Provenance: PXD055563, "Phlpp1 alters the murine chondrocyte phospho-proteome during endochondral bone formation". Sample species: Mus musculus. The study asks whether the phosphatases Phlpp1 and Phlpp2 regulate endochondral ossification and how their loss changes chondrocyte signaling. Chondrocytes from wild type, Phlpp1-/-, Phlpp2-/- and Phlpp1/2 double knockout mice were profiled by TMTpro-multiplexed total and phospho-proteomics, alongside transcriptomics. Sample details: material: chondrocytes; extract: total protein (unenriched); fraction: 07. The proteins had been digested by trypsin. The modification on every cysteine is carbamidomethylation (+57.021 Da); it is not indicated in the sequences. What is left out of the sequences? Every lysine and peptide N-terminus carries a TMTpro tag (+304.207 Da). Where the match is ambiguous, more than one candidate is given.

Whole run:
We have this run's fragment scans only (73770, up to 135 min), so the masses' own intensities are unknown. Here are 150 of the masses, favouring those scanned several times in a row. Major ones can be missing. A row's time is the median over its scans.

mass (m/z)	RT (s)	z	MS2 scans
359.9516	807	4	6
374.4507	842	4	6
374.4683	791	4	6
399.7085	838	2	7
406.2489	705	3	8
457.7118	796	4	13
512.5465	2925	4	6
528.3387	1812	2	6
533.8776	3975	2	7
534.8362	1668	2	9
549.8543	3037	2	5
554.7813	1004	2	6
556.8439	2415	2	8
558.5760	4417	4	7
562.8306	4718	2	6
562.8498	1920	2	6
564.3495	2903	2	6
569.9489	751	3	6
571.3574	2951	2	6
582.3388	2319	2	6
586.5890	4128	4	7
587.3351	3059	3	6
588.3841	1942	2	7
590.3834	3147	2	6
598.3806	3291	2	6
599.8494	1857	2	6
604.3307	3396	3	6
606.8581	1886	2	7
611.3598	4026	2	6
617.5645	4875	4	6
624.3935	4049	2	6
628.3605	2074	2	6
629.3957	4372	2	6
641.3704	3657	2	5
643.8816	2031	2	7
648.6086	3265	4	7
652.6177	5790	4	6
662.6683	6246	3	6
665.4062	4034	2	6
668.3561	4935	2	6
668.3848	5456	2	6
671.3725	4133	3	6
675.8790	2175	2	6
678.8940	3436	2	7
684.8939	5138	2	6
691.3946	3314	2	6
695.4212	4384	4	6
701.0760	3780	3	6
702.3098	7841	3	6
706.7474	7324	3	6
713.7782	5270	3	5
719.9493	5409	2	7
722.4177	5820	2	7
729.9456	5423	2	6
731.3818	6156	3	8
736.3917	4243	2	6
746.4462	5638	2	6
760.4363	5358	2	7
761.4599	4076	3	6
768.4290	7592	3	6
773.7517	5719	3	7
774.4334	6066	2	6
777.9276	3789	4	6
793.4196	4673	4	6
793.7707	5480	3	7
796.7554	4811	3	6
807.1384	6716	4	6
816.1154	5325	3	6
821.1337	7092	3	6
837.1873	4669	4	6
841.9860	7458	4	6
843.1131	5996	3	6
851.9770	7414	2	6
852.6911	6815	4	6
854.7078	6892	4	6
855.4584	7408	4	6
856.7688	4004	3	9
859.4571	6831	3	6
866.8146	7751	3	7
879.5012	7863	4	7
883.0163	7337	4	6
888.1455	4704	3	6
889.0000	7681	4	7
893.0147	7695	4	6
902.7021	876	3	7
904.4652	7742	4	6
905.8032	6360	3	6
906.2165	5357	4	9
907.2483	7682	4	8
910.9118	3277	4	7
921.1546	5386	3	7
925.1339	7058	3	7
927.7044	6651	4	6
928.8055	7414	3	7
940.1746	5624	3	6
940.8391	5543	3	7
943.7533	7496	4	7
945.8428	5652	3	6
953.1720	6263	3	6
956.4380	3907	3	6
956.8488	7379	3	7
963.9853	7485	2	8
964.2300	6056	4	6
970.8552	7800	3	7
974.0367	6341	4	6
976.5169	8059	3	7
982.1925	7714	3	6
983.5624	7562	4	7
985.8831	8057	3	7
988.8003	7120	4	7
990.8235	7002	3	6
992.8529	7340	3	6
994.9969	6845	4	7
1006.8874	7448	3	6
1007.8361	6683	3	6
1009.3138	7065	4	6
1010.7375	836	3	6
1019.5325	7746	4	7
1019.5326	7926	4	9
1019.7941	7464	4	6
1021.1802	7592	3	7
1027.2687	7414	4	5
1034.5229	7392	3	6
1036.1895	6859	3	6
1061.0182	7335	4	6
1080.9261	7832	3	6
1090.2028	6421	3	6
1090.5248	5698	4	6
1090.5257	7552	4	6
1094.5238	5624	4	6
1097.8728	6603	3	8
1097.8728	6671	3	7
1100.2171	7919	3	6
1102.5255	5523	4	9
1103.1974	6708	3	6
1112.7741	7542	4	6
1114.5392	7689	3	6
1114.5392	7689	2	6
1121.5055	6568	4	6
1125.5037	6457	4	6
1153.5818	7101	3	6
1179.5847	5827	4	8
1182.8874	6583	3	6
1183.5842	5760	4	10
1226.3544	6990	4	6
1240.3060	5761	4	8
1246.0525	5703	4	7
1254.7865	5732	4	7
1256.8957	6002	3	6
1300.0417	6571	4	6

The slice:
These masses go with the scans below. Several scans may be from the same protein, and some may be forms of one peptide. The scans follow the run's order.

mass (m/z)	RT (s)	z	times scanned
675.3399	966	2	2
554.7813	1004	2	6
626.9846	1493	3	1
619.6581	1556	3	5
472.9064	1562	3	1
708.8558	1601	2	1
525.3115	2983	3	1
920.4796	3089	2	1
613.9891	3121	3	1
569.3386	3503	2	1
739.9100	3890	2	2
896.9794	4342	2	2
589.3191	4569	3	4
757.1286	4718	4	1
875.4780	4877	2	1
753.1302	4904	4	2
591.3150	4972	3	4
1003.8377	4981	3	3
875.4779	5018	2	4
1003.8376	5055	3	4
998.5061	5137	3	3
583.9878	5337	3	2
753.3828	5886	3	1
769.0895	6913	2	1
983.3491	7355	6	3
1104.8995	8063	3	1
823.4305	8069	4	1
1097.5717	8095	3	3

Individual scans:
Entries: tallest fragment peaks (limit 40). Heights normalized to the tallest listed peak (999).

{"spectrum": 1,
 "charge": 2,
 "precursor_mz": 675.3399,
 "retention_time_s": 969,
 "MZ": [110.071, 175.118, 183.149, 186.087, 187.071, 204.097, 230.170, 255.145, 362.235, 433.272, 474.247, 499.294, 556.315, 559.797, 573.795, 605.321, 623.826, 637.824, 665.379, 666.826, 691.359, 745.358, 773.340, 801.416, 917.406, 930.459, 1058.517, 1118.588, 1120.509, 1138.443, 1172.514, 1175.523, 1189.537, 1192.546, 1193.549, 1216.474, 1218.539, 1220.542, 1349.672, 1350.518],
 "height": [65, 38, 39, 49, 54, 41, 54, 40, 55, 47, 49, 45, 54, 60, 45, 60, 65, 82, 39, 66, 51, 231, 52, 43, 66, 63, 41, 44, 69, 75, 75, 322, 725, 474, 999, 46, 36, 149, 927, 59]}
Sequences that fit:
* QGDRGEAGAQG - near certain
Fragment ions:
204.097 → y2 +QG
745.358 → y8
917.406 → y10 +GD
433.272 → b1 +Q
605.321 → b3 +GD
474.247 → b6++ +RGE
573.795 → b9++ +AGA
637.824 → b10++ +Q
186.087 → y2-H2O
187.071 → y2-NH3
801.416 → b5-NH3
930.459 → b6-NH3
1058.517 → b8-NH3
666.826 → precursor-NH3++
1349.672 → precursor

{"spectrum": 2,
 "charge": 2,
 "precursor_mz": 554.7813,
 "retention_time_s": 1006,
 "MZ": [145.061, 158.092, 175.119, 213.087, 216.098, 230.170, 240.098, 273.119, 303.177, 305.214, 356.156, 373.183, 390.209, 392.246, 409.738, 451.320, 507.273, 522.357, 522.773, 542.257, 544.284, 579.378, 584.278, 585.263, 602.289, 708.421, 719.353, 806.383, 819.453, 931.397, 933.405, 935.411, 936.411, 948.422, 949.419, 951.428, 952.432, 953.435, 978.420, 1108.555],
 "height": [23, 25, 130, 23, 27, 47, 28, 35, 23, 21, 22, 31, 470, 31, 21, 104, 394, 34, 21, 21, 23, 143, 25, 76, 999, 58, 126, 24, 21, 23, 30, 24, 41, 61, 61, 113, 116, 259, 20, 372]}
Sequences that fit:
* SDPDSQR - near certain
Fragment ions:
175.119 → y1 +R
303.177 → y2 +Q
390.209 → y3 +S
602.289 → y5 +PD
392.246 → b1 +S
507.273 → b2 +D
719.353 → b4 +PD
806.383 → b5 +S
158.092 → y1-NH3
373.183 → y3-NH3
584.278 → y5-H2O
585.263 → y5-NH3
1108.555 → precursor
213.087 → int. DP
216.098 → int. SQ
305.214 → whole tag

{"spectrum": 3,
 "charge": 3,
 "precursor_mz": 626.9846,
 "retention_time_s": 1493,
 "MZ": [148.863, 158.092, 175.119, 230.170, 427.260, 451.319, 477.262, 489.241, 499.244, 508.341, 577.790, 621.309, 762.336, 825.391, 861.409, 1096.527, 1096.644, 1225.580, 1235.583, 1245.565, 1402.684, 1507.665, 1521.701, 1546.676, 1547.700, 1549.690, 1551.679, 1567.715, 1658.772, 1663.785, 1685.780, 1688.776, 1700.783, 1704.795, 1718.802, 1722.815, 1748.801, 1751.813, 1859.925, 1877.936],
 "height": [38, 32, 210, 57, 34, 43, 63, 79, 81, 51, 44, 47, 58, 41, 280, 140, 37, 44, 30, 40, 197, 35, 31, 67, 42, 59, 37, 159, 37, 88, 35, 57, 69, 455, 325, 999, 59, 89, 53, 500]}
Sequences that fit:
* GDKGESGEQGER with a sodium ion in place of a proton (+21.982 Da); the site is not settled - toss-up
Fragment ions:
175.119 → y1 +R
489.241 → y4 +QGE
762.336 → y7 +SGE
499.244 → b2 +GD[+21.9819]
158.092 → y1-NH3
621.309 → precursor-NH3+++

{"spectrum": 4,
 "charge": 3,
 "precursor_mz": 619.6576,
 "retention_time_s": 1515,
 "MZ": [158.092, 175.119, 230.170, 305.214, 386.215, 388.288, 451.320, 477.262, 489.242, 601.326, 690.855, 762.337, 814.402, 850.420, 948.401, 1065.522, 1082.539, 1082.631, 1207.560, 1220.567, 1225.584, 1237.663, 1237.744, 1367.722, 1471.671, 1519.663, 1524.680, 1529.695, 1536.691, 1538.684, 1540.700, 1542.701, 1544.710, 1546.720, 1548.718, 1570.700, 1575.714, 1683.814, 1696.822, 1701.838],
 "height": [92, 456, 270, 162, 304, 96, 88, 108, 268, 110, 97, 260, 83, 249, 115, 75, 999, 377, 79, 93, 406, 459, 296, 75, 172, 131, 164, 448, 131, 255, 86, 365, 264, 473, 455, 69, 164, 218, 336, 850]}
Sequences that fit:
* GDKGESGEQGER - very likely
Fragment ions:
175.119 → y1 +R
489.242 → y4 +QGE
762.337 → y7 +SGE
948.401 → y9 +GE
690.855 → y10++ +K
477.262 → b2 +GD
158.092 → y1-NH3
305.214 → whole tag

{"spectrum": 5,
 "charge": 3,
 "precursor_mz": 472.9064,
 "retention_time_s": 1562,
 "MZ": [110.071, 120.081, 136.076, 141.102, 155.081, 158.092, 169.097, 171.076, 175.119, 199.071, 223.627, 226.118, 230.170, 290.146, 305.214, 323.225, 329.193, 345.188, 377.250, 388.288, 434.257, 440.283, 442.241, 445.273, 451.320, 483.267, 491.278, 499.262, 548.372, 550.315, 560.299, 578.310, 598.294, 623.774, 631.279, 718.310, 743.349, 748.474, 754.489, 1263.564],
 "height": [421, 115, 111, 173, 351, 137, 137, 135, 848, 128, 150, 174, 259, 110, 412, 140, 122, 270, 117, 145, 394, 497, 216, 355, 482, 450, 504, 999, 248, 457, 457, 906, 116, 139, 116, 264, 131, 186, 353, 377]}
Sequences that fit:
* EGSPGADGPP[+15.9949]GR - toss-up
* EGSP[+15.9949]GADGPPGR - long shot
The site of the modification is ambiguous.
Fragment ions (first sequence):
175.119 → y1 +R
345.188 → y3 +P[+15.9949]G
442.241 → y4 +P
499.262 → y5 +G
434.257 → b1 +E
491.278 → b2 +G
578.310 → b3 +S
158.092 → y1-NH3
560.299 → b3-H2O
550.315 → a3
155.081 → int. PG
171.076 → int. P[+15.9949]G
226.118 → int. PGA
305.214 → whole tag

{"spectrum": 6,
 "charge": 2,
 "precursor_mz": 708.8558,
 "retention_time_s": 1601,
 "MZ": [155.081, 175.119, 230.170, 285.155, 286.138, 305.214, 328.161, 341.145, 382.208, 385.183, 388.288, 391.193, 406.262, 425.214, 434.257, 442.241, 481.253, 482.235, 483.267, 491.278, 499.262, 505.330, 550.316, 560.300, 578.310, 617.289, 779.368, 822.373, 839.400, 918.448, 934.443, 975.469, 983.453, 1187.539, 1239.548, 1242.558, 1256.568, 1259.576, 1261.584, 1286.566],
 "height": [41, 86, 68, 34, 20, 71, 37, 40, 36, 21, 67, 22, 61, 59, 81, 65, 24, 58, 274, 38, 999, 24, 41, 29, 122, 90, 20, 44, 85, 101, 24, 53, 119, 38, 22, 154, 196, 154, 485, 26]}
Sequences that fit:
* EGSPGADGPP[+15.9949]GR - likely
Fragment ions:
175.119 → y1 +R
442.241 → y4 +PP[+15.9949]G
499.262 → y5 +G
839.400 → y9
983.453 → y11 +GS
434.257 → b1 +E
491.278 → b2 +G
578.310 → b3 +S
918.448 → b7
975.469 → b8 +G
328.161 → y3-NH3
425.214 → y4-NH3
482.235 → y5-NH3
822.373 → y9-NH3
560.300 → b3-H2O
406.262 → a1
550.316 → a3
155.081 → int. PG
341.145 → int. PGAD
305.214 → whole tag

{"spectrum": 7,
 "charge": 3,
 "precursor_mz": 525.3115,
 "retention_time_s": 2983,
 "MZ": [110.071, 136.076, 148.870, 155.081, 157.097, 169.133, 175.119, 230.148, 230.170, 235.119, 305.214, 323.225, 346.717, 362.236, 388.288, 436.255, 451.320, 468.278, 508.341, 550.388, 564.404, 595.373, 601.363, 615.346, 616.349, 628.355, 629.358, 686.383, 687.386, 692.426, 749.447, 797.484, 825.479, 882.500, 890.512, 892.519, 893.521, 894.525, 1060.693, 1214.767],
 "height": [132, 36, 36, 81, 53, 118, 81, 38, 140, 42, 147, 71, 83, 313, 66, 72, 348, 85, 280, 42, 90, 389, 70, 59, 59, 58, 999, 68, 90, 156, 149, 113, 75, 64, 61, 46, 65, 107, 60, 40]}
Sequences that fit:
* GPP[+15.9949]GPVGPSGK - likely
Fragment ions:
451.320 → y1 +K
508.341 → y2 +G
595.373 → y3 +S
692.426 → y4 +P
346.717 → y4++
749.447 → y5 +G
362.236 → b1 +G
629.358 → b4 +PP[+15.9949]G
825.479 → b6 +PV
882.500 → b7 +G
601.363 → a4
797.484 → a6
155.081 → int. GP
157.097 → int. VG
305.214 → whole tag

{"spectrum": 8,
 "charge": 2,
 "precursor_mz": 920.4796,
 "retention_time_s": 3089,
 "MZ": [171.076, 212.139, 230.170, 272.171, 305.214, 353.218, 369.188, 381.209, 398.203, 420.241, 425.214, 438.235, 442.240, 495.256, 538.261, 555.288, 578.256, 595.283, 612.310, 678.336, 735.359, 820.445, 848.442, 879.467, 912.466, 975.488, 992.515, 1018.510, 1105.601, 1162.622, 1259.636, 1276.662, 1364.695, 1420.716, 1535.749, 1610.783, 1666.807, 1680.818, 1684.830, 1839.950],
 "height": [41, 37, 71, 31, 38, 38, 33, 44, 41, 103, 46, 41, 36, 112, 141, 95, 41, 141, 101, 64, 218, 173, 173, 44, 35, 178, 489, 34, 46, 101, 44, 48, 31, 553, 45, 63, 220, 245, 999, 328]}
Sequences that fit:
* DGSNGIP[+15.9949]GPIGP[+15.9949]P[+15.9949]GPR - likely
Fragment ions:
272.171 → y2 +PR
442.240 → y4 +P[+15.9949]G
555.288 → y5 +P[+15.9949]
612.310 → y6 +G
879.467 → y9 +GPI
992.515 → y10 +P[+15.9949]
1105.601 → y11 +I
1162.622 → y12 +G
1276.662 → y13 +N
1420.716 → y15 +GS
420.241 → b1 +D
678.336 → b4 +GSN
735.359 → b5 +G
848.442 → b6 +I
1018.510 → b8 +P[+15.9949]G
425.214 → y4-NH3
538.261 → y5-NH3
595.283 → y6-NH3
975.488 → y10-NH3
1259.636 → y13-NH3
820.445 → a6
1839.950 → precursor
171.076 → int. P[+15.9949]G
398.203 → int. NGIP[+15.9949]
438.235 → int. P[+15.9949]GPIG
305.214 → whole tag

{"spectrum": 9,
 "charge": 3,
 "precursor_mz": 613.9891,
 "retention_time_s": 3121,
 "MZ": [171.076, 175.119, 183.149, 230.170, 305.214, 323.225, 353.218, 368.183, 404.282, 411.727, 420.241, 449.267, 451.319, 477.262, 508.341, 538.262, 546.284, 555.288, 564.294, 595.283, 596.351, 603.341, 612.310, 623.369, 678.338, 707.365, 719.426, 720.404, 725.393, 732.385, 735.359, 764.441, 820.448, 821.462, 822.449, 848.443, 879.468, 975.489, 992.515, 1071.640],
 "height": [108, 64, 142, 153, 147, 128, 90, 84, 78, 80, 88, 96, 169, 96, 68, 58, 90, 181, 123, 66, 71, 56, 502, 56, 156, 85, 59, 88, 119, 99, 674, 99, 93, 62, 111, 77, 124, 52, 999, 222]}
Sequences that fit:
* DGSNGIP[+15.9949]GPIGPP[+15.9949]GP[+15.9949]R - long shot
* DGSNGIP[+15.9949]GPIGP[+15.9949]P[+15.9949]GPR - long shot
The site of the modification is ambiguous.
Fragment ions (first sequence):
175.119 → y1 +R
555.288 → y5
612.310 → y6 +G
725.393 → y7 +I
822.449 → y8 +P
411.727 → y8++
879.468 → y9 +G
992.515 → y10 +P[+15.9949]
420.241 → b1 +D
477.262 → b2 +G
564.294 → b3 +S
678.338 → b4 +N
735.359 → b5 +G
848.443 → b6 +I
538.262 → y5-NH3
595.283 → y6-NH3
975.489 → y10-NH3
546.284 → b3-H2O
449.267 → a2
707.365 → a5
820.448 → a6
171.076 → int. P[+15.9949]G
305.214 → whole tag

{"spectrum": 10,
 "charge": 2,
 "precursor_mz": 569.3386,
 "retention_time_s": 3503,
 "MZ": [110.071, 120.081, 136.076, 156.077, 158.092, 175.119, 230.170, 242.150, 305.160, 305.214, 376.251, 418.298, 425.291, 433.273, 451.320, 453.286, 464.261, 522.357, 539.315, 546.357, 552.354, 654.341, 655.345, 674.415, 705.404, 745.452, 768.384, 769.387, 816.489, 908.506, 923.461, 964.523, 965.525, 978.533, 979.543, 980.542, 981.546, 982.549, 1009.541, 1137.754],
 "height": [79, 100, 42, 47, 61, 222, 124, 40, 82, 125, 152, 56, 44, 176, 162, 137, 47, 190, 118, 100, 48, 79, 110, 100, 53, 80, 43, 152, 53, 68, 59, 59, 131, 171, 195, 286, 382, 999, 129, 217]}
Sequences that fit:
* QIQAAFR - near certain
Fragment ions:
175.119 → y1 +R
464.261 → y4 +AAF
705.404 → y6 +IQ
433.273 → b1 +Q
546.357 → b2 +I
674.415 → b3 +Q
745.452 → b4 +A
816.489 → b5 +A
158.092 → y1-NH3
305.160 → y2-NH3
120.081 → F immonium
305.214 → whole tag

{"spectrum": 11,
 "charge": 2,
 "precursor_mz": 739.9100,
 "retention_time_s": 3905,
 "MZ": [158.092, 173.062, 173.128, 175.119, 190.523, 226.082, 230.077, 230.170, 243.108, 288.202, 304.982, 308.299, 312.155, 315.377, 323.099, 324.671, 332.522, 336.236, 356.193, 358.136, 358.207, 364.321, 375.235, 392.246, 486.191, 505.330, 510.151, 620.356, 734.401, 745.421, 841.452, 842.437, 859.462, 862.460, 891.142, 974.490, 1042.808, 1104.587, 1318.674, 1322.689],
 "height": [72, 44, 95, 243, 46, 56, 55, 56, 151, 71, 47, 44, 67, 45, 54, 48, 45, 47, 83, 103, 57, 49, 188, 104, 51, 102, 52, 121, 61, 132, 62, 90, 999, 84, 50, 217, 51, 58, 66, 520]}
Sequences that fit:
* SLN[+0.9840]NQIESIR - near certain
Fragment ions:
175.119 → y1 +R
288.202 → y2 +I
375.235 → y3 +S
745.421 → y6 +QIE
859.462 → y7 +N
974.490 → y8 +N[+0.9840]
392.246 → b1 +S
505.330 → b2 +L
620.356 → b3 +N[+0.9840]
734.401 → b4 +N
862.460 → b5 +Q
1104.587 → b7 +IE
158.092 → y1-NH3
358.207 → y3-NH3
841.452 → y7-H2O
842.437 → y7-NH3
230.077 → int. N[+0.9840]N
243.108 → int. NQ
356.193 → int. NQI
358.136 → int. N[+0.9840]NQ

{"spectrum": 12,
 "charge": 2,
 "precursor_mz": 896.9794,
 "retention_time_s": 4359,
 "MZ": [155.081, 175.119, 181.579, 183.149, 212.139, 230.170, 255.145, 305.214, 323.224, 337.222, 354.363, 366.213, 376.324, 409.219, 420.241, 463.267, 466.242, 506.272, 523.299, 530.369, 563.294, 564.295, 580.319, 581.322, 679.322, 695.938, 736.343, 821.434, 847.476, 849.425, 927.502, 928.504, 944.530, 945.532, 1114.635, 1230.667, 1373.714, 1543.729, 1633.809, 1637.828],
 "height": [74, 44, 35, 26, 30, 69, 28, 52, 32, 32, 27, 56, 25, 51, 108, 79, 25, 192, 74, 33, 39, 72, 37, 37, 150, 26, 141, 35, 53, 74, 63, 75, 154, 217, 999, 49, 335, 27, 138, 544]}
Sequences that fit:
* DGSN[+0.9840]GIPGPIGPPGPR - near certain
Fragment ions:
175.119 → y1 +R
523.299 → y5
580.319 → y6 +G
847.476 → y9 +GPI
944.530 → y10 +P
1114.635 → y12 +GI
1373.714 → y15 +GSN[+0.9840]
420.241 → b1 +D
564.295 → b3 +GS
679.322 → b4 +N[+0.9840]
736.343 → b5 +G
849.425 → b6 +I
255.145 → y2-NH3
409.219 → y4-NH3
506.272 → y5-NH3
563.294 → y6-NH3
927.502 → y10-NH3
821.434 → a6
155.081 → int. PG
305.214 → whole tag

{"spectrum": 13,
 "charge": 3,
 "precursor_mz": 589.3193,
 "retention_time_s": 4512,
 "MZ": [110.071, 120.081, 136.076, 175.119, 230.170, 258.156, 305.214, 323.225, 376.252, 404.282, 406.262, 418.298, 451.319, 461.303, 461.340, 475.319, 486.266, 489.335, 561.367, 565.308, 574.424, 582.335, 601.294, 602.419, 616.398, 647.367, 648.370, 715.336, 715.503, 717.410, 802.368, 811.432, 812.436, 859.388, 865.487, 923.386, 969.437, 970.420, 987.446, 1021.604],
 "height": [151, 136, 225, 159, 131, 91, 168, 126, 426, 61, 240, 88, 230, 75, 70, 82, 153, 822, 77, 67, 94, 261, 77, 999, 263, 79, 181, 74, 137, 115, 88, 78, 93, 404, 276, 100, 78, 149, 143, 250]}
Sequences that fit:
* ALLIQGSNDVEM[+15.9949]R - near certain
Fragment ions:
175.119 → y1 +R
923.386 → y8
376.252 → b1 +A
489.335 → b2 +L
602.419 → b3 +L
715.503 → b4 +I
258.156 → y2-CH4SO
486.266 → y4-CH4SO
601.294 → y5-CH4SO
715.336 → y6-CH4SO
802.368 → y7-CH4SO
859.388 → y8-CH4SO
987.446 → y9-CH4SO
461.340 → a2
574.424 → a3
305.214 → whole tag

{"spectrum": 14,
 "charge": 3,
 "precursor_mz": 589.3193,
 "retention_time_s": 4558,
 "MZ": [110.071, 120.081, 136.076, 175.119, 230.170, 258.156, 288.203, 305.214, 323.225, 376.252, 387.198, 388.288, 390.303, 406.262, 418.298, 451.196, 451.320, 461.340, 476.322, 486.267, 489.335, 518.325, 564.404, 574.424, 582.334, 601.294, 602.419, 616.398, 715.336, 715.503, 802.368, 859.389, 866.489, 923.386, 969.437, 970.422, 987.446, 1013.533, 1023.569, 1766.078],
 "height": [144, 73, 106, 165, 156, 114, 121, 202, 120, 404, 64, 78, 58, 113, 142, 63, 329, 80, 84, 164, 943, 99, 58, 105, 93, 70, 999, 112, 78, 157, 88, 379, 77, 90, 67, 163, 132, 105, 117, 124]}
Same precursor as scan 13. The peaks in common include scan 13's b1, b2, b3, b4, y1 and y8.
Sequences that fit:
* ALLIQGSNDVEM[+15.9949]R - near certain
Fragment ions:
175.119 → y1 +R
451.196 → y3 +EM[+15.9949]
923.386 → y8
376.252 → b1 +A
489.335 → b2 +L
602.419 → b3 +L
715.503 → b4 +I
258.156 → y2-CH4SO
387.198 → y3-CH4SO
486.267 → y4-CH4SO
601.294 → y5-CH4SO
715.336 → y6-CH4SO
802.368 → y7-CH4SO
859.389 → y8-CH4SO
987.446 → y9-CH4SO
461.340 → a2
574.424 → a3
305.214 → whole tag

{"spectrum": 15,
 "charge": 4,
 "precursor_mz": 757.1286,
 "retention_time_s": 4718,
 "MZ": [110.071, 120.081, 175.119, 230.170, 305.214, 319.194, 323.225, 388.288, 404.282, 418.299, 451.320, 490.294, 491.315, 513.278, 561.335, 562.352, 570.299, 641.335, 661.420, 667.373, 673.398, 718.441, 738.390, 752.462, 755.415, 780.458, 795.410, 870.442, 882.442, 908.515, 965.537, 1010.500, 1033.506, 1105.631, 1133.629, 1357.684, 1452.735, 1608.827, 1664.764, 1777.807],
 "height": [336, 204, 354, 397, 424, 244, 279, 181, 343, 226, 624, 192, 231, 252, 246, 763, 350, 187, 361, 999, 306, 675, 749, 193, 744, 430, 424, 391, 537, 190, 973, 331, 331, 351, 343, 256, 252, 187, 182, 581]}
Sequences that fit:
* GFTGLQGLP[+15.9949]GP[+15.9949]P[+15.9949]GPSGDQGASGPAGPSGPR - long shot
* GFTGLQGLP[+15.9949]GPP[+15.9949]GP[+15.9949]SGDQGASGPAGPSGPR - long shot
The site of the modification is ambiguous.
Fragment ions (first sequence):
175.119 → y1 +R
513.278 → y5
570.299 → y6 +G
641.335 → y7 +A
738.390 → y8 +P
795.410 → y9 +G
882.442 → y10 +S
1010.500 → y12 +GA
1664.764 → y19
1777.807 → y20 +P[+15.9949]
667.373 → b4
780.458 → b5 +L
908.515 → b6 +Q
965.537 → b7 +G
752.462 → a5
120.081 → F immonium
305.214 → whole tag

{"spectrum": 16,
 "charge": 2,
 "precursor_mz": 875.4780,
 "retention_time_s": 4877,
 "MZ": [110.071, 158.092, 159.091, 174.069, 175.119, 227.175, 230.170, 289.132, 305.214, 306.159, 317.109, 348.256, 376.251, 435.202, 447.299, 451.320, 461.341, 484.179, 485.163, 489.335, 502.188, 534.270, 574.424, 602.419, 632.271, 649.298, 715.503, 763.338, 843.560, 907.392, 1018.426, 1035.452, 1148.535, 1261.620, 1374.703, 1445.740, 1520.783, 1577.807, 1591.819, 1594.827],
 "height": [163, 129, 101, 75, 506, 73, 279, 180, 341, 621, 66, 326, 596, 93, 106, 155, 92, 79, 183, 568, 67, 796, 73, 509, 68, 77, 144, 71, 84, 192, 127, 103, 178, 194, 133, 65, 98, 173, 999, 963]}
Against scan 13, the neutral mass is about 15.99 Da lighter. Recurring here: scan 13's b1, b2, b3, b4 and y1. Moved by the same mass: scan 13's y8 to 907.392.
Sequences that fit:
* ALLIQGSNDVEMR - near certain
Fragment ions:
175.119 → y1 +R
306.159 → y2 +M
435.202 → y3 +E
534.270 → y4 +V
649.298 → y5 +D
763.338 → y6 +N
907.392 → y8 +GS
1035.452 → y9 +Q
1148.535 → y10 +I
1261.620 → y11 +L
1374.703 → y12 +L
376.251 → b1 +A
489.335 → b2 +L
602.419 → b3 +L
715.503 → b4 +I
843.560 → b5 +Q
158.092 → y1-NH3
289.132 → y2-NH3
632.271 → y5-NH3
1018.426 → y9-NH3
348.256 → a1
461.341 → a2
574.424 → a3
227.175 → int. LL
317.109 → int. SND
305.214 → whole tag

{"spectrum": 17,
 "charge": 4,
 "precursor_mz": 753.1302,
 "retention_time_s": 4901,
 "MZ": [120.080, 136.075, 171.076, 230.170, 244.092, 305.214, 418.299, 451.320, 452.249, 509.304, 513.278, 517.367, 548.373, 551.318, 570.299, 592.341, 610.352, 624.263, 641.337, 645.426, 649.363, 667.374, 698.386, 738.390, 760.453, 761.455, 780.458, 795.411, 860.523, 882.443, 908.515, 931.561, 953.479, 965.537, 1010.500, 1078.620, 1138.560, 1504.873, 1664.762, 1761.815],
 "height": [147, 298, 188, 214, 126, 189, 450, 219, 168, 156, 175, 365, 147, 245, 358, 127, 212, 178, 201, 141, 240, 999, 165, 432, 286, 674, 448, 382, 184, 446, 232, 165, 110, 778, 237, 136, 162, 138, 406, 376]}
Sequences that fit:
* GFTGLQGLP[+15.9949]GPP[+15.9949]GPSGDQGASGPAGPSGPR - toss-up
Fragment ions:
513.278 → y5
570.299 → y6 +G
641.337 → y7 +A
738.390 → y8 +P
795.411 → y9 +G
882.443 → y10 +S
953.479 → y11 +A
1010.500 → y12 +G
1138.560 → y13 +Q
1664.762 → y19
1761.815 → y20 +P
509.304 → b2 +GF
610.352 → b3 +T
667.374 → b4 +G
780.458 → b5 +L
908.515 → b6 +Q
965.537 → b7 +G
1078.620 → b8 +L
592.341 → b3-H2O
649.363 → b4-H2O
171.076 → int. P[+15.9949]G
244.092 → int. DQ
120.080 → F immonium
305.214 → whole tag

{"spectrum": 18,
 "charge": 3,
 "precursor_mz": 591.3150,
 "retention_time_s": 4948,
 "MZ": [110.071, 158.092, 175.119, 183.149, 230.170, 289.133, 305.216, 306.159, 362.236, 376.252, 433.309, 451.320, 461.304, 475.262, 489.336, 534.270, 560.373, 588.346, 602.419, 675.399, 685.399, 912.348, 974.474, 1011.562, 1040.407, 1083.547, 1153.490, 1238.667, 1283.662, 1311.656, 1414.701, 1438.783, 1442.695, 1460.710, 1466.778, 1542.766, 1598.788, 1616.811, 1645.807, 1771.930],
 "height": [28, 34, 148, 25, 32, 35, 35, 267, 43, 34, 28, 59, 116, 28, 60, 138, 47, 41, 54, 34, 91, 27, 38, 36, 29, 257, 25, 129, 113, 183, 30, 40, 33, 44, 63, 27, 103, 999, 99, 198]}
Relative to scan 16, this peptide measures about 21.98 Da heavier. The peaks in common include scan 16's b1, b2, b3, y1, y2 and y4.
Sequences that fit:
* ALLIQGSNDVEMR with a sodium ion in place of a proton (+21.982 Da); the site is not settled - very likely
Fragment ions:
175.119 → y1 +R
306.159 → y2 +M
534.270 → y4 +VE
376.252 → b1 +A
489.336 → b2 +L
602.419 → b3 +L
1238.667 → b9
1466.778 → b11 +VE
158.092 → y1-NH3
289.133 → y2-NH3
912.348 → y8-NH3
1040.407 → y9-NH3
1153.490 → y10-NH3
1438.783 → a11
1771.930 → precursor
305.216 → whole tag

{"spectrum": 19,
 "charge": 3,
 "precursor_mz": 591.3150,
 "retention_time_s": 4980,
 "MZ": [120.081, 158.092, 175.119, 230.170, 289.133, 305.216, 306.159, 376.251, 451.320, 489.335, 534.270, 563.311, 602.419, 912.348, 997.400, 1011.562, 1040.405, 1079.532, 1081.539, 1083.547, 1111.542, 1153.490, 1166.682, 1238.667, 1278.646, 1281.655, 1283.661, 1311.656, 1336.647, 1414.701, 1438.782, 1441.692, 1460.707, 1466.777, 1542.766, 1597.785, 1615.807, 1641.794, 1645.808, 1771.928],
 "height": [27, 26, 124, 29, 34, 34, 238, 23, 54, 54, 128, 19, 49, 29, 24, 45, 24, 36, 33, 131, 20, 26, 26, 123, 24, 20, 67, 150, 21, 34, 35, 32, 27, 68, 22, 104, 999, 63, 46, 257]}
Same precursor as scan 18. Recurring here: that scan's b1, b2, b3, b9, b11, y1, y2 and y4.
Sequences that fit:
* ALLIQGSNDVEMR and a sodium ion in place of a proton (+21.982 Da), position not fixed by the fragments - very likely
Fragment ions:
175.119 → y1 +R
306.159 → y2 +M
534.270 → y4 +VE
376.251 → b1 +A
489.335 → b2 +L
602.419 → b3 +L
1238.667 → b9
1466.777 → b11 +VE
158.092 → y1-NH3
289.133 → y2-NH3
912.348 → y8-NH3
1040.405 → y9-NH3
1153.490 → y10-NH3
1438.782 → a11
1771.928 → precursor
305.216 → whole tag

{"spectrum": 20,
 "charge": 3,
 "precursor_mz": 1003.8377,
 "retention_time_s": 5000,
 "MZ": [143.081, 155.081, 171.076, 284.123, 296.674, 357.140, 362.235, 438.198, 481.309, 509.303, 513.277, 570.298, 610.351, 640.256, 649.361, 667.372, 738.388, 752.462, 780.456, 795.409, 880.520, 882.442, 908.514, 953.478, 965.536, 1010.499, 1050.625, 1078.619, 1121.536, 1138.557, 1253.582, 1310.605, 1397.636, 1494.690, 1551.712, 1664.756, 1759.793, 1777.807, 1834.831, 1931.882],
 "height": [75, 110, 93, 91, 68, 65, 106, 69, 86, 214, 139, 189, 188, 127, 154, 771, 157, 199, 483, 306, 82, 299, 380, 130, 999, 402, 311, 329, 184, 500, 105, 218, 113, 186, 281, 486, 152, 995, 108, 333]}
Sequences that fit:
* GFTGLQGLP[+15.9949]GPP[+15.9949]GPSGDQGASGPAGPSGPR - likely
* GFTGLQGLPGP[+15.9949]P[+15.9949]GPSGDQGASGPAGPSGPR - long shot
The site of the modification is ambiguous.
Fragment ions (first sequence):
513.277 → y5
570.298 → y6 +G
738.388 → y8 +PA
795.409 → y9 +G
882.442 → y10 +S
953.478 → y11 +A
1010.499 → y12 +G
1138.557 → y13 +Q
1253.582 → y14 +D
1310.605 → y15 +G
1397.636 → y16 +S
1494.690 → y17 +P
1551.712 → y18 +G
1664.756 → y19 +P[+15.9949]
1931.882 → y22 +P[+15.9949]GP
362.235 → b1 +G
509.303 → b2 +F
610.351 → b3 +T
667.372 → b4 +G
780.456 → b5 +L
908.514 → b6 +Q
965.536 → b7 +G
1078.619 → b8 +L
1121.536 → y13-NH3
649.361 → b4-H2O
481.309 → a2
752.462 → a5
880.520 → a6
1050.625 → a8
143.081 → int. P[+15.9949]G-CO
155.081 → int. GP
171.076 → int. P[+15.9949]G
357.140 → int. PSGD
438.198 → int. P[+15.9949]GPP[+15.9949]G

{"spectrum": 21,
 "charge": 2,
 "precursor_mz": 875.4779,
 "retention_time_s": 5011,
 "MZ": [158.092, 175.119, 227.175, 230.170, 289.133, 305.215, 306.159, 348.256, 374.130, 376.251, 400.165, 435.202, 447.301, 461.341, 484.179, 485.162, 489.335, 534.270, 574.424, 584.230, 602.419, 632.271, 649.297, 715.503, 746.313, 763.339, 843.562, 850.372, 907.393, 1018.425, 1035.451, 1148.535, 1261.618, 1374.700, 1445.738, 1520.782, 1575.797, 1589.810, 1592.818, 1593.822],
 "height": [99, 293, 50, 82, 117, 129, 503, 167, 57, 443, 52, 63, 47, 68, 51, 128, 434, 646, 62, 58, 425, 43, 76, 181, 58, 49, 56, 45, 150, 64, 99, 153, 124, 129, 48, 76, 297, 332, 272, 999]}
Same precursor as scan 16, but 2 min later. Shared peaks include that scan's y4, y5, y6, y8, y9, y10, y11 and y12.
Sequences that fit:
* ALLIQGSNDVEMR - near certain
Fragment ions:
175.119 → y1 +R
306.159 → y2 +M
435.202 → y3 +E
534.270 → y4 +V
649.297 → y5 +D
763.339 → y6 +N
850.372 → y7 +S
907.393 → y8 +G
1035.451 → y9 +Q
1148.535 → y10 +I
1261.618 → y11 +L
1374.700 → y12 +L
376.251 → b1 +A
489.335 → b2 +L
602.419 → b3 +L
715.503 → b4 +I
843.562 → b5 +Q
158.092 → y1-NH3
289.133 → y2-NH3
632.271 → y5-NH3
746.313 → y6-NH3
1018.425 → y9-NH3
348.256 → a1
461.341 → a2
574.424 → a3
227.175 → int. LL
374.130 → int. GSND
305.215 → whole tag

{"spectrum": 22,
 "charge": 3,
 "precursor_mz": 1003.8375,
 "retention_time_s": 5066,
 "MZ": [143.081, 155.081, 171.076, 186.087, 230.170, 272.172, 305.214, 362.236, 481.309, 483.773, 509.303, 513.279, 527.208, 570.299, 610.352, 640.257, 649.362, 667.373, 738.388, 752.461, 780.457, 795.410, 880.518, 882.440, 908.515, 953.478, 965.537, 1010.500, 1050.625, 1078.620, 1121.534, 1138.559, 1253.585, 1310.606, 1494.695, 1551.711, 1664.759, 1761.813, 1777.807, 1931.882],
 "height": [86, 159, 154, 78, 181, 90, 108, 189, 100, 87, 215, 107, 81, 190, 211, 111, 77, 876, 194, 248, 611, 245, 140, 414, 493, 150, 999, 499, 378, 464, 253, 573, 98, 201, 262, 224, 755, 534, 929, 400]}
Sequences that fit:
* GFTGLQGLP[+15.9949]GPP[+15.9949]GPSGDQGASGPAGPSGPR - likely
Fragment ions:
272.172 → y2 +PR
513.279 → y5 +PSG
570.299 → y6 +G
738.388 → y8 +PA
795.410 → y9 +G
882.440 → y10 +S
953.478 → y11 +A
1010.500 → y12 +G
1138.559 → y13 +Q
1253.585 → y14 +D
1310.606 → y15 +G
1494.695 → y17 +PS
1551.711 → y18 +G
1664.759 → y19 +P[+15.9949]
1761.813 → y20 +P
1931.882 → y22 +P[+15.9949]G
362.236 → b1 +G
509.303 → b2 +F
610.352 → b3 +T
667.373 → b4 +G
780.457 → b5 +L
908.515 → b6 +Q
965.537 → b7 +G
1078.620 → b8 +L
1121.534 → y13-NH3
649.362 → b4-H2O
481.309 → a2
752.461 → a5
880.518 → a6
1050.625 → a8
143.081 → int. P[+15.9949]G-CO
155.081 → int. GP
171.076 → int. P[+15.9949]G
186.087 → int. QG
527.208 → int. P[+15.9949]GPSGD
305.214 → whole tag

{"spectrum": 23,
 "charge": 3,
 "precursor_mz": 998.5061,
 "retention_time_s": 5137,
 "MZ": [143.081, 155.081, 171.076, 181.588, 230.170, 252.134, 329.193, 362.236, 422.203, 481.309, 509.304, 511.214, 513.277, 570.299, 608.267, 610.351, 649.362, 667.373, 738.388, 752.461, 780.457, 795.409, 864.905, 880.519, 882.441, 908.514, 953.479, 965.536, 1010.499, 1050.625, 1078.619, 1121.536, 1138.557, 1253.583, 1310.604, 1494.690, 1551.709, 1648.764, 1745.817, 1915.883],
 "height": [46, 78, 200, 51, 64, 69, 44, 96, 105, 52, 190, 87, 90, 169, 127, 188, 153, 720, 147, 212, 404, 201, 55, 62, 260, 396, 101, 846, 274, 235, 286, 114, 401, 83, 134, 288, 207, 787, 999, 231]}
Sequences that fit:
* GFTGLQGLP[+15.9949]GPPGPSGDQGASGPAGPSGPR - toss-up
* GFTGLQGLPGPP[+15.9949]GPSGDQGASGPAGPSGPR - long shot
The site of the modification is ambiguous.
Fragment ions (first sequence):
329.193 → y3 +GPR
513.277 → y5 +PS
570.299 → y6 +G
738.388 → y8 +PA
795.409 → y9 +G
882.441 → y10 +S
953.479 → y11 +A
1010.499 → y12 +G
1138.557 → y13 +Q
1253.583 → y14 +D
1310.604 → y15 +G
1494.690 → y17 +PS
1551.709 → y18 +G
1648.764 → y19 +P
1745.817 → y20 +P
1915.883 → y22 +P[+15.9949]G
362.236 → b1 +G
509.304 → b2 +F
610.351 → b3 +T
667.373 → b4 +G
780.457 → b5 +L
908.514 → b6 +Q
965.536 → b7 +G
1078.619 → b8 +L
1121.536 → y13-NH3
864.905 → y20-NH3++
649.362 → b4-H2O
481.309 → a2
752.461 → a5
880.519 → a6
1050.625 → a8
143.081 → int. P[+15.9949]G-CO
155.081 → int. GP
171.076 → int. P[+15.9949]G
252.134 → int. GPP
422.203 → int. P[+15.9949]GPPG
511.214 → int. PGPSGD

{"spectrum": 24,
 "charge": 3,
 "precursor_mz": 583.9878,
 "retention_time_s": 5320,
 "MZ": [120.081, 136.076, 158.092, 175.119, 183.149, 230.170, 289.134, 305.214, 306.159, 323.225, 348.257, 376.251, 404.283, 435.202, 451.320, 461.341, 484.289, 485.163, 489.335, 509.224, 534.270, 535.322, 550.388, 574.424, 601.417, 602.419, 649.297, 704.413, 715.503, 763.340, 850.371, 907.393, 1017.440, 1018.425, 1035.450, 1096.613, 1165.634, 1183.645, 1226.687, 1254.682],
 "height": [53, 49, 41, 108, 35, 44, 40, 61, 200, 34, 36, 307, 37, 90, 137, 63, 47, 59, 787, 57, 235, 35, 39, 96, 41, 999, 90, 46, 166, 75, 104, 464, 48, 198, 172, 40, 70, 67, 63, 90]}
Same neutral mass as scan 16, in a different charge state, but 7 min later. Recurring here: scan 16's y1, y2, y3, y4, y5, y6, y8 and y9.
Sequences that fit:
* ALLIQGSNDVEMR - near certain
Fragment ions:
175.119 → y1 +R
306.159 → y2 +M
435.202 → y3 +E
534.270 → y4 +V
649.297 → y5 +D
763.340 → y6 +N
850.371 → y7 +S
907.393 → y8 +G
1035.450 → y9 +Q
376.251 → b1 +A
489.335 → b2 +L
602.419 → b3 +L
715.503 → b4 +I
158.092 → y1-NH3
289.134 → y2-NH3
1017.440 → y9-H2O
1018.425 → y9-NH3
509.224 → y9-H2O++
348.257 → a1
461.341 → a2
574.424 → a3
305.214 → whole tag

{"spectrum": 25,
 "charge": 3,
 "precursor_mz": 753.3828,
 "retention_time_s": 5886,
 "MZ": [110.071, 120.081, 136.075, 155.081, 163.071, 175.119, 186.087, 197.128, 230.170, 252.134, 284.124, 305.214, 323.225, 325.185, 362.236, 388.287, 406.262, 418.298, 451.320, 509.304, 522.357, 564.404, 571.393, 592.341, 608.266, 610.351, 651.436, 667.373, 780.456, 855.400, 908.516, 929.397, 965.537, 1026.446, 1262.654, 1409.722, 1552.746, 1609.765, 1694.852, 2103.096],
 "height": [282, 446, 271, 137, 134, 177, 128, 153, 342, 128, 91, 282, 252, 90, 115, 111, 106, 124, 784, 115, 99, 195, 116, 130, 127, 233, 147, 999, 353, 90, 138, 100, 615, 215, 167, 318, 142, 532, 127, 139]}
Sequences that fit:
* GFTGLQGLPGPPGPSGDQGASG - very likely
Fragment ions:
163.071 → y2 +SG
929.397 → y11
1026.446 → y12 +P
362.236 → b1 +G
509.304 → b2 +F
610.351 → b3 +T
667.373 → b4 +G
780.456 → b5 +L
908.516 → b6 +Q
965.537 → b7 +G
592.341 → b3-H2O
252.134 → int. PGP
325.185 → int. GLPG
120.081 → F immonium
305.214 → whole tag

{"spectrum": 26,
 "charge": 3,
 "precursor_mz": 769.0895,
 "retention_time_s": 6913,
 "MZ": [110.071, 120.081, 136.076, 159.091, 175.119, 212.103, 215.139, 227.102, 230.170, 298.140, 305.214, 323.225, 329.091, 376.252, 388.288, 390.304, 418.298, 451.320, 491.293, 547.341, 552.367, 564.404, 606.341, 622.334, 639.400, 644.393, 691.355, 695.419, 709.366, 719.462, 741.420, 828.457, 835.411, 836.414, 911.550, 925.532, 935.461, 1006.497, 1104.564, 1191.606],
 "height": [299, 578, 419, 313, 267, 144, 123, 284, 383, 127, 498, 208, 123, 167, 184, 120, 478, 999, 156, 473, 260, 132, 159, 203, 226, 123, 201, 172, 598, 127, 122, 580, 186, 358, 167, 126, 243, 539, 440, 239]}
Sequences that fit: no confident match

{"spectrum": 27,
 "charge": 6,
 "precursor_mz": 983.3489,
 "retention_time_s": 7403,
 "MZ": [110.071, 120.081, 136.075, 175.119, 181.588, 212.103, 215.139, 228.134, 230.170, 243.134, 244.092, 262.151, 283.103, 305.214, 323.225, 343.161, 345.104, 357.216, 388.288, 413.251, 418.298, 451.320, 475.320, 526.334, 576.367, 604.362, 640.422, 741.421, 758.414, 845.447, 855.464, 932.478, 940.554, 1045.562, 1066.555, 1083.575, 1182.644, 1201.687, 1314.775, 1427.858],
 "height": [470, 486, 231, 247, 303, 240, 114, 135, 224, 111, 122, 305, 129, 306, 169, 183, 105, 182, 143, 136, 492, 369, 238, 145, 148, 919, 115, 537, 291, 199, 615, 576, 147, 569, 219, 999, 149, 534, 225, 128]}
Sequences that fit: no reliable match

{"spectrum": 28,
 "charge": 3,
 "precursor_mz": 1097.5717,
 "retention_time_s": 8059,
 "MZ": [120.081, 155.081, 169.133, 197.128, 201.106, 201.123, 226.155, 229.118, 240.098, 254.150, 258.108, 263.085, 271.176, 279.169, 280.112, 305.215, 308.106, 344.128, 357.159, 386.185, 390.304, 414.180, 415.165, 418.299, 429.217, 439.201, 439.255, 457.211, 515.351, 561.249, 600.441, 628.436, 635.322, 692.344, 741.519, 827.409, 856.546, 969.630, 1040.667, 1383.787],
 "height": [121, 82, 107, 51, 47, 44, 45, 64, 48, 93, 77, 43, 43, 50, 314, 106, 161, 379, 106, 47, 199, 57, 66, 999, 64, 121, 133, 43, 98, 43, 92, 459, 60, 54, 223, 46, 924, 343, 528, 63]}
Sequences that fit:
* LPIIDIAPMDIGGAEQEFGVDIGPVCFL - very likely
Fragment ions:
279.169 → y2 +FL
439.201 → y3 +C
635.322 → y5 +PV
692.344 → y6 +G
418.299 → b1 +L
515.351 → b2 +P
628.436 → b3 +I
741.519 → b4 +I
856.546 → b5 +D
969.630 → b6 +I
1040.667 → b7 +A
1383.787 → b10 +PMD
390.304 → a1
600.441 → a3
155.081 → int. GP
169.133 → int. PV-CO
197.128 → int. PV
201.123 → int. ID-CO
229.118 → int. ID
240.098 → int. EQ-H2O
254.150 → int. GPV
258.108 → int. EQ
280.112 → int. CF-CO
308.106 → int. CF
344.128 → int. PMD
357.159 → int. PVC
414.180 → int. GPVC
415.165 → int. APMD
439.255 → int. PIID
457.211 → int. PMDI
120.081 → F immonium
305.215 → whole tag

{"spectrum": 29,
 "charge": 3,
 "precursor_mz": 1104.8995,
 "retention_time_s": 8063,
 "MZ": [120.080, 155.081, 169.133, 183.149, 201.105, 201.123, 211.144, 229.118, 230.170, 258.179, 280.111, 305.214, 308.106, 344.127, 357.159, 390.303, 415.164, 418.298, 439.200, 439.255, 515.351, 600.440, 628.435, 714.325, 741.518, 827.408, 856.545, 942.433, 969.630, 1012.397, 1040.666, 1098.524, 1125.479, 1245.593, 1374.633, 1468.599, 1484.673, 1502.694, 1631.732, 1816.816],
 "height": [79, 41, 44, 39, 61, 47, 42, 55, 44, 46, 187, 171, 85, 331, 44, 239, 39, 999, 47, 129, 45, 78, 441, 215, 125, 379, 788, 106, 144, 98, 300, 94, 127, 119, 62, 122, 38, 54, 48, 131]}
Sequences that fit: no reliable match

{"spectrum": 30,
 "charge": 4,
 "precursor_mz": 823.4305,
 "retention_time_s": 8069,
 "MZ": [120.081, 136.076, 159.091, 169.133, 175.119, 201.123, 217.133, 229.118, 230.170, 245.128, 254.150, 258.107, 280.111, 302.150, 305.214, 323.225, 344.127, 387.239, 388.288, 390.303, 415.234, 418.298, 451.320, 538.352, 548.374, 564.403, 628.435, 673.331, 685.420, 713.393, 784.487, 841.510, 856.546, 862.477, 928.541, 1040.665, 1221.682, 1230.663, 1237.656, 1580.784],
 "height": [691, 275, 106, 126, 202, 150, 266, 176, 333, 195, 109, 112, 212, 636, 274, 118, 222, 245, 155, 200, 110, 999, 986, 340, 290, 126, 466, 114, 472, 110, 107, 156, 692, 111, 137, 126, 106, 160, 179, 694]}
The same neutral mass as scan 28, in a different charge state and at about the same time. Recurring here: that scan's b1, b3, b5 and b7.
Sequences that fit:
* LPIIDIAPMDIGGAEQEFGVDIGPVCFL - toss-up
Fragment ions:
418.298 → b1 +L
628.435 → b3 +PI
856.546 → b5 +ID
1040.665 → b7 +IA
390.303 → a1
254.150 → int. GPV
258.107 → int. GAE
344.127 → int. PMD
120.081 → F immonium
305.214 → whole tag

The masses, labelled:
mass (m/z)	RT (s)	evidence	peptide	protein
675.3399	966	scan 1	QGDRGEAGAQG	Col2a1
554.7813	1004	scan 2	SDPDSQR	Hax1
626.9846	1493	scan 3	GDKGESGEQGER with a sodium ion in place of a proton (+21.982 Da); the site is not settled (only a guess)	Col2a1, if the peptide is right
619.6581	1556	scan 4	GDKGESGEQGER	Col2a1
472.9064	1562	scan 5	EGSPGADGPP[+15.9949]GR (only a guess)	Col2a1, if the peptide is right
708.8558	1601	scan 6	EGSPGADGPP[+15.9949]GR (uncertain)	Col2a1, if the peptide is right
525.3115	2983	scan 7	GPP[+15.9949]GPVGPSGK (uncertain)	Col2a1 (or a close relative), if the peptide is right
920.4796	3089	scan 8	DGSNGIP[+15.9949]GPIGP[+15.9949]P[+15.9949]GPR (uncertain)	Col2a1, if the peptide is right
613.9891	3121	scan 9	DGSNGIP[+15.9949]GPIGPP[+15.9949]GP[+15.9949]R (only a guess)	Col2a1, if the peptide is right
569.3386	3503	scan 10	QIQAAFR	Rpsa
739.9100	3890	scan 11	SLN[+0.9840]NQIESIR	Col2a1
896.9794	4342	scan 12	DGSN[+0.9840]GIPGPIGPPGPR	Col2a1
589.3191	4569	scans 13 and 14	ALLIQGSNDVEM[+15.9949]R	Col2a1
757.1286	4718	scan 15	GFTGLQGLP[+15.9949]GP[+15.9949]P[+15.9949]GPSGDQGASGPAGPSGPR (only a guess)	Col2a1, if the peptide is right
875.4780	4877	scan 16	ALLIQGSNDVEMR	Col2a1
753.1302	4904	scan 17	GFTGLQGLP[+15.9949]GPP[+15.9949]GPSGDQGASGPAGPSGPR (uncertain)	Col2a1, if the peptide is right
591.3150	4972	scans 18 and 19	ALLIQGSNDVEMR plus a sodium ion in place of a proton (+21.982 Da), site not determined	Col2a1
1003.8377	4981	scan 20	GFTGLQGLP[+15.9949]GPP[+15.9949]GPSGDQGASGPAGPSGPR (site uncertain)	Col2a1
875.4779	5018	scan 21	ALLIQGSNDVEMR	Col2a1
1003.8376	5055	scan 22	GFTGLQGLP[+15.9949]GPP[+15.9949]GPSGDQGASGPAGPSGPR (uncertain)	Col2a1, if the peptide is right
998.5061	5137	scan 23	GFTGLQGLP[+15.9949]GPPGPSGDQGASGPAGPSGPR (uncertain)	Col2a1, if the peptide is right
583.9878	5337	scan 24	ALLIQGSNDVEMR	Col2a1
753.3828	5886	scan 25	GFTGLQGLPGPPGPSGDQGASG	Col2a1
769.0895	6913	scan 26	unknown	-
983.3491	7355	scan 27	unknown	-
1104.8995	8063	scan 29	unknown	-
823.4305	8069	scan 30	LPIIDIAPMDIGGAEQEFGVDIGPVCFL (uncertain)	Col2a1, if the peptide is right
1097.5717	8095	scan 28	LPIIDIAPMDIGGAEQEFGVDIGPVCFL	Col2a1

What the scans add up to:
- Scans 1, 4, 11, 12, 13, 14, 16, 18, 19, 20, 21, 24, 25 and 28: 8 peptides of Collagen alpha-1(II) chain (Col2a1, P28481). These scans cover residues 1085-1095, 1116-1127, 1134-1163, 1175-1190, 1261-1270, 1410-1422 and 1460-1487 of its 1487 residues. Scans 3, 5, 6, 7, 8, 9, 15, 17, 22, 23 and 30 may belong here too.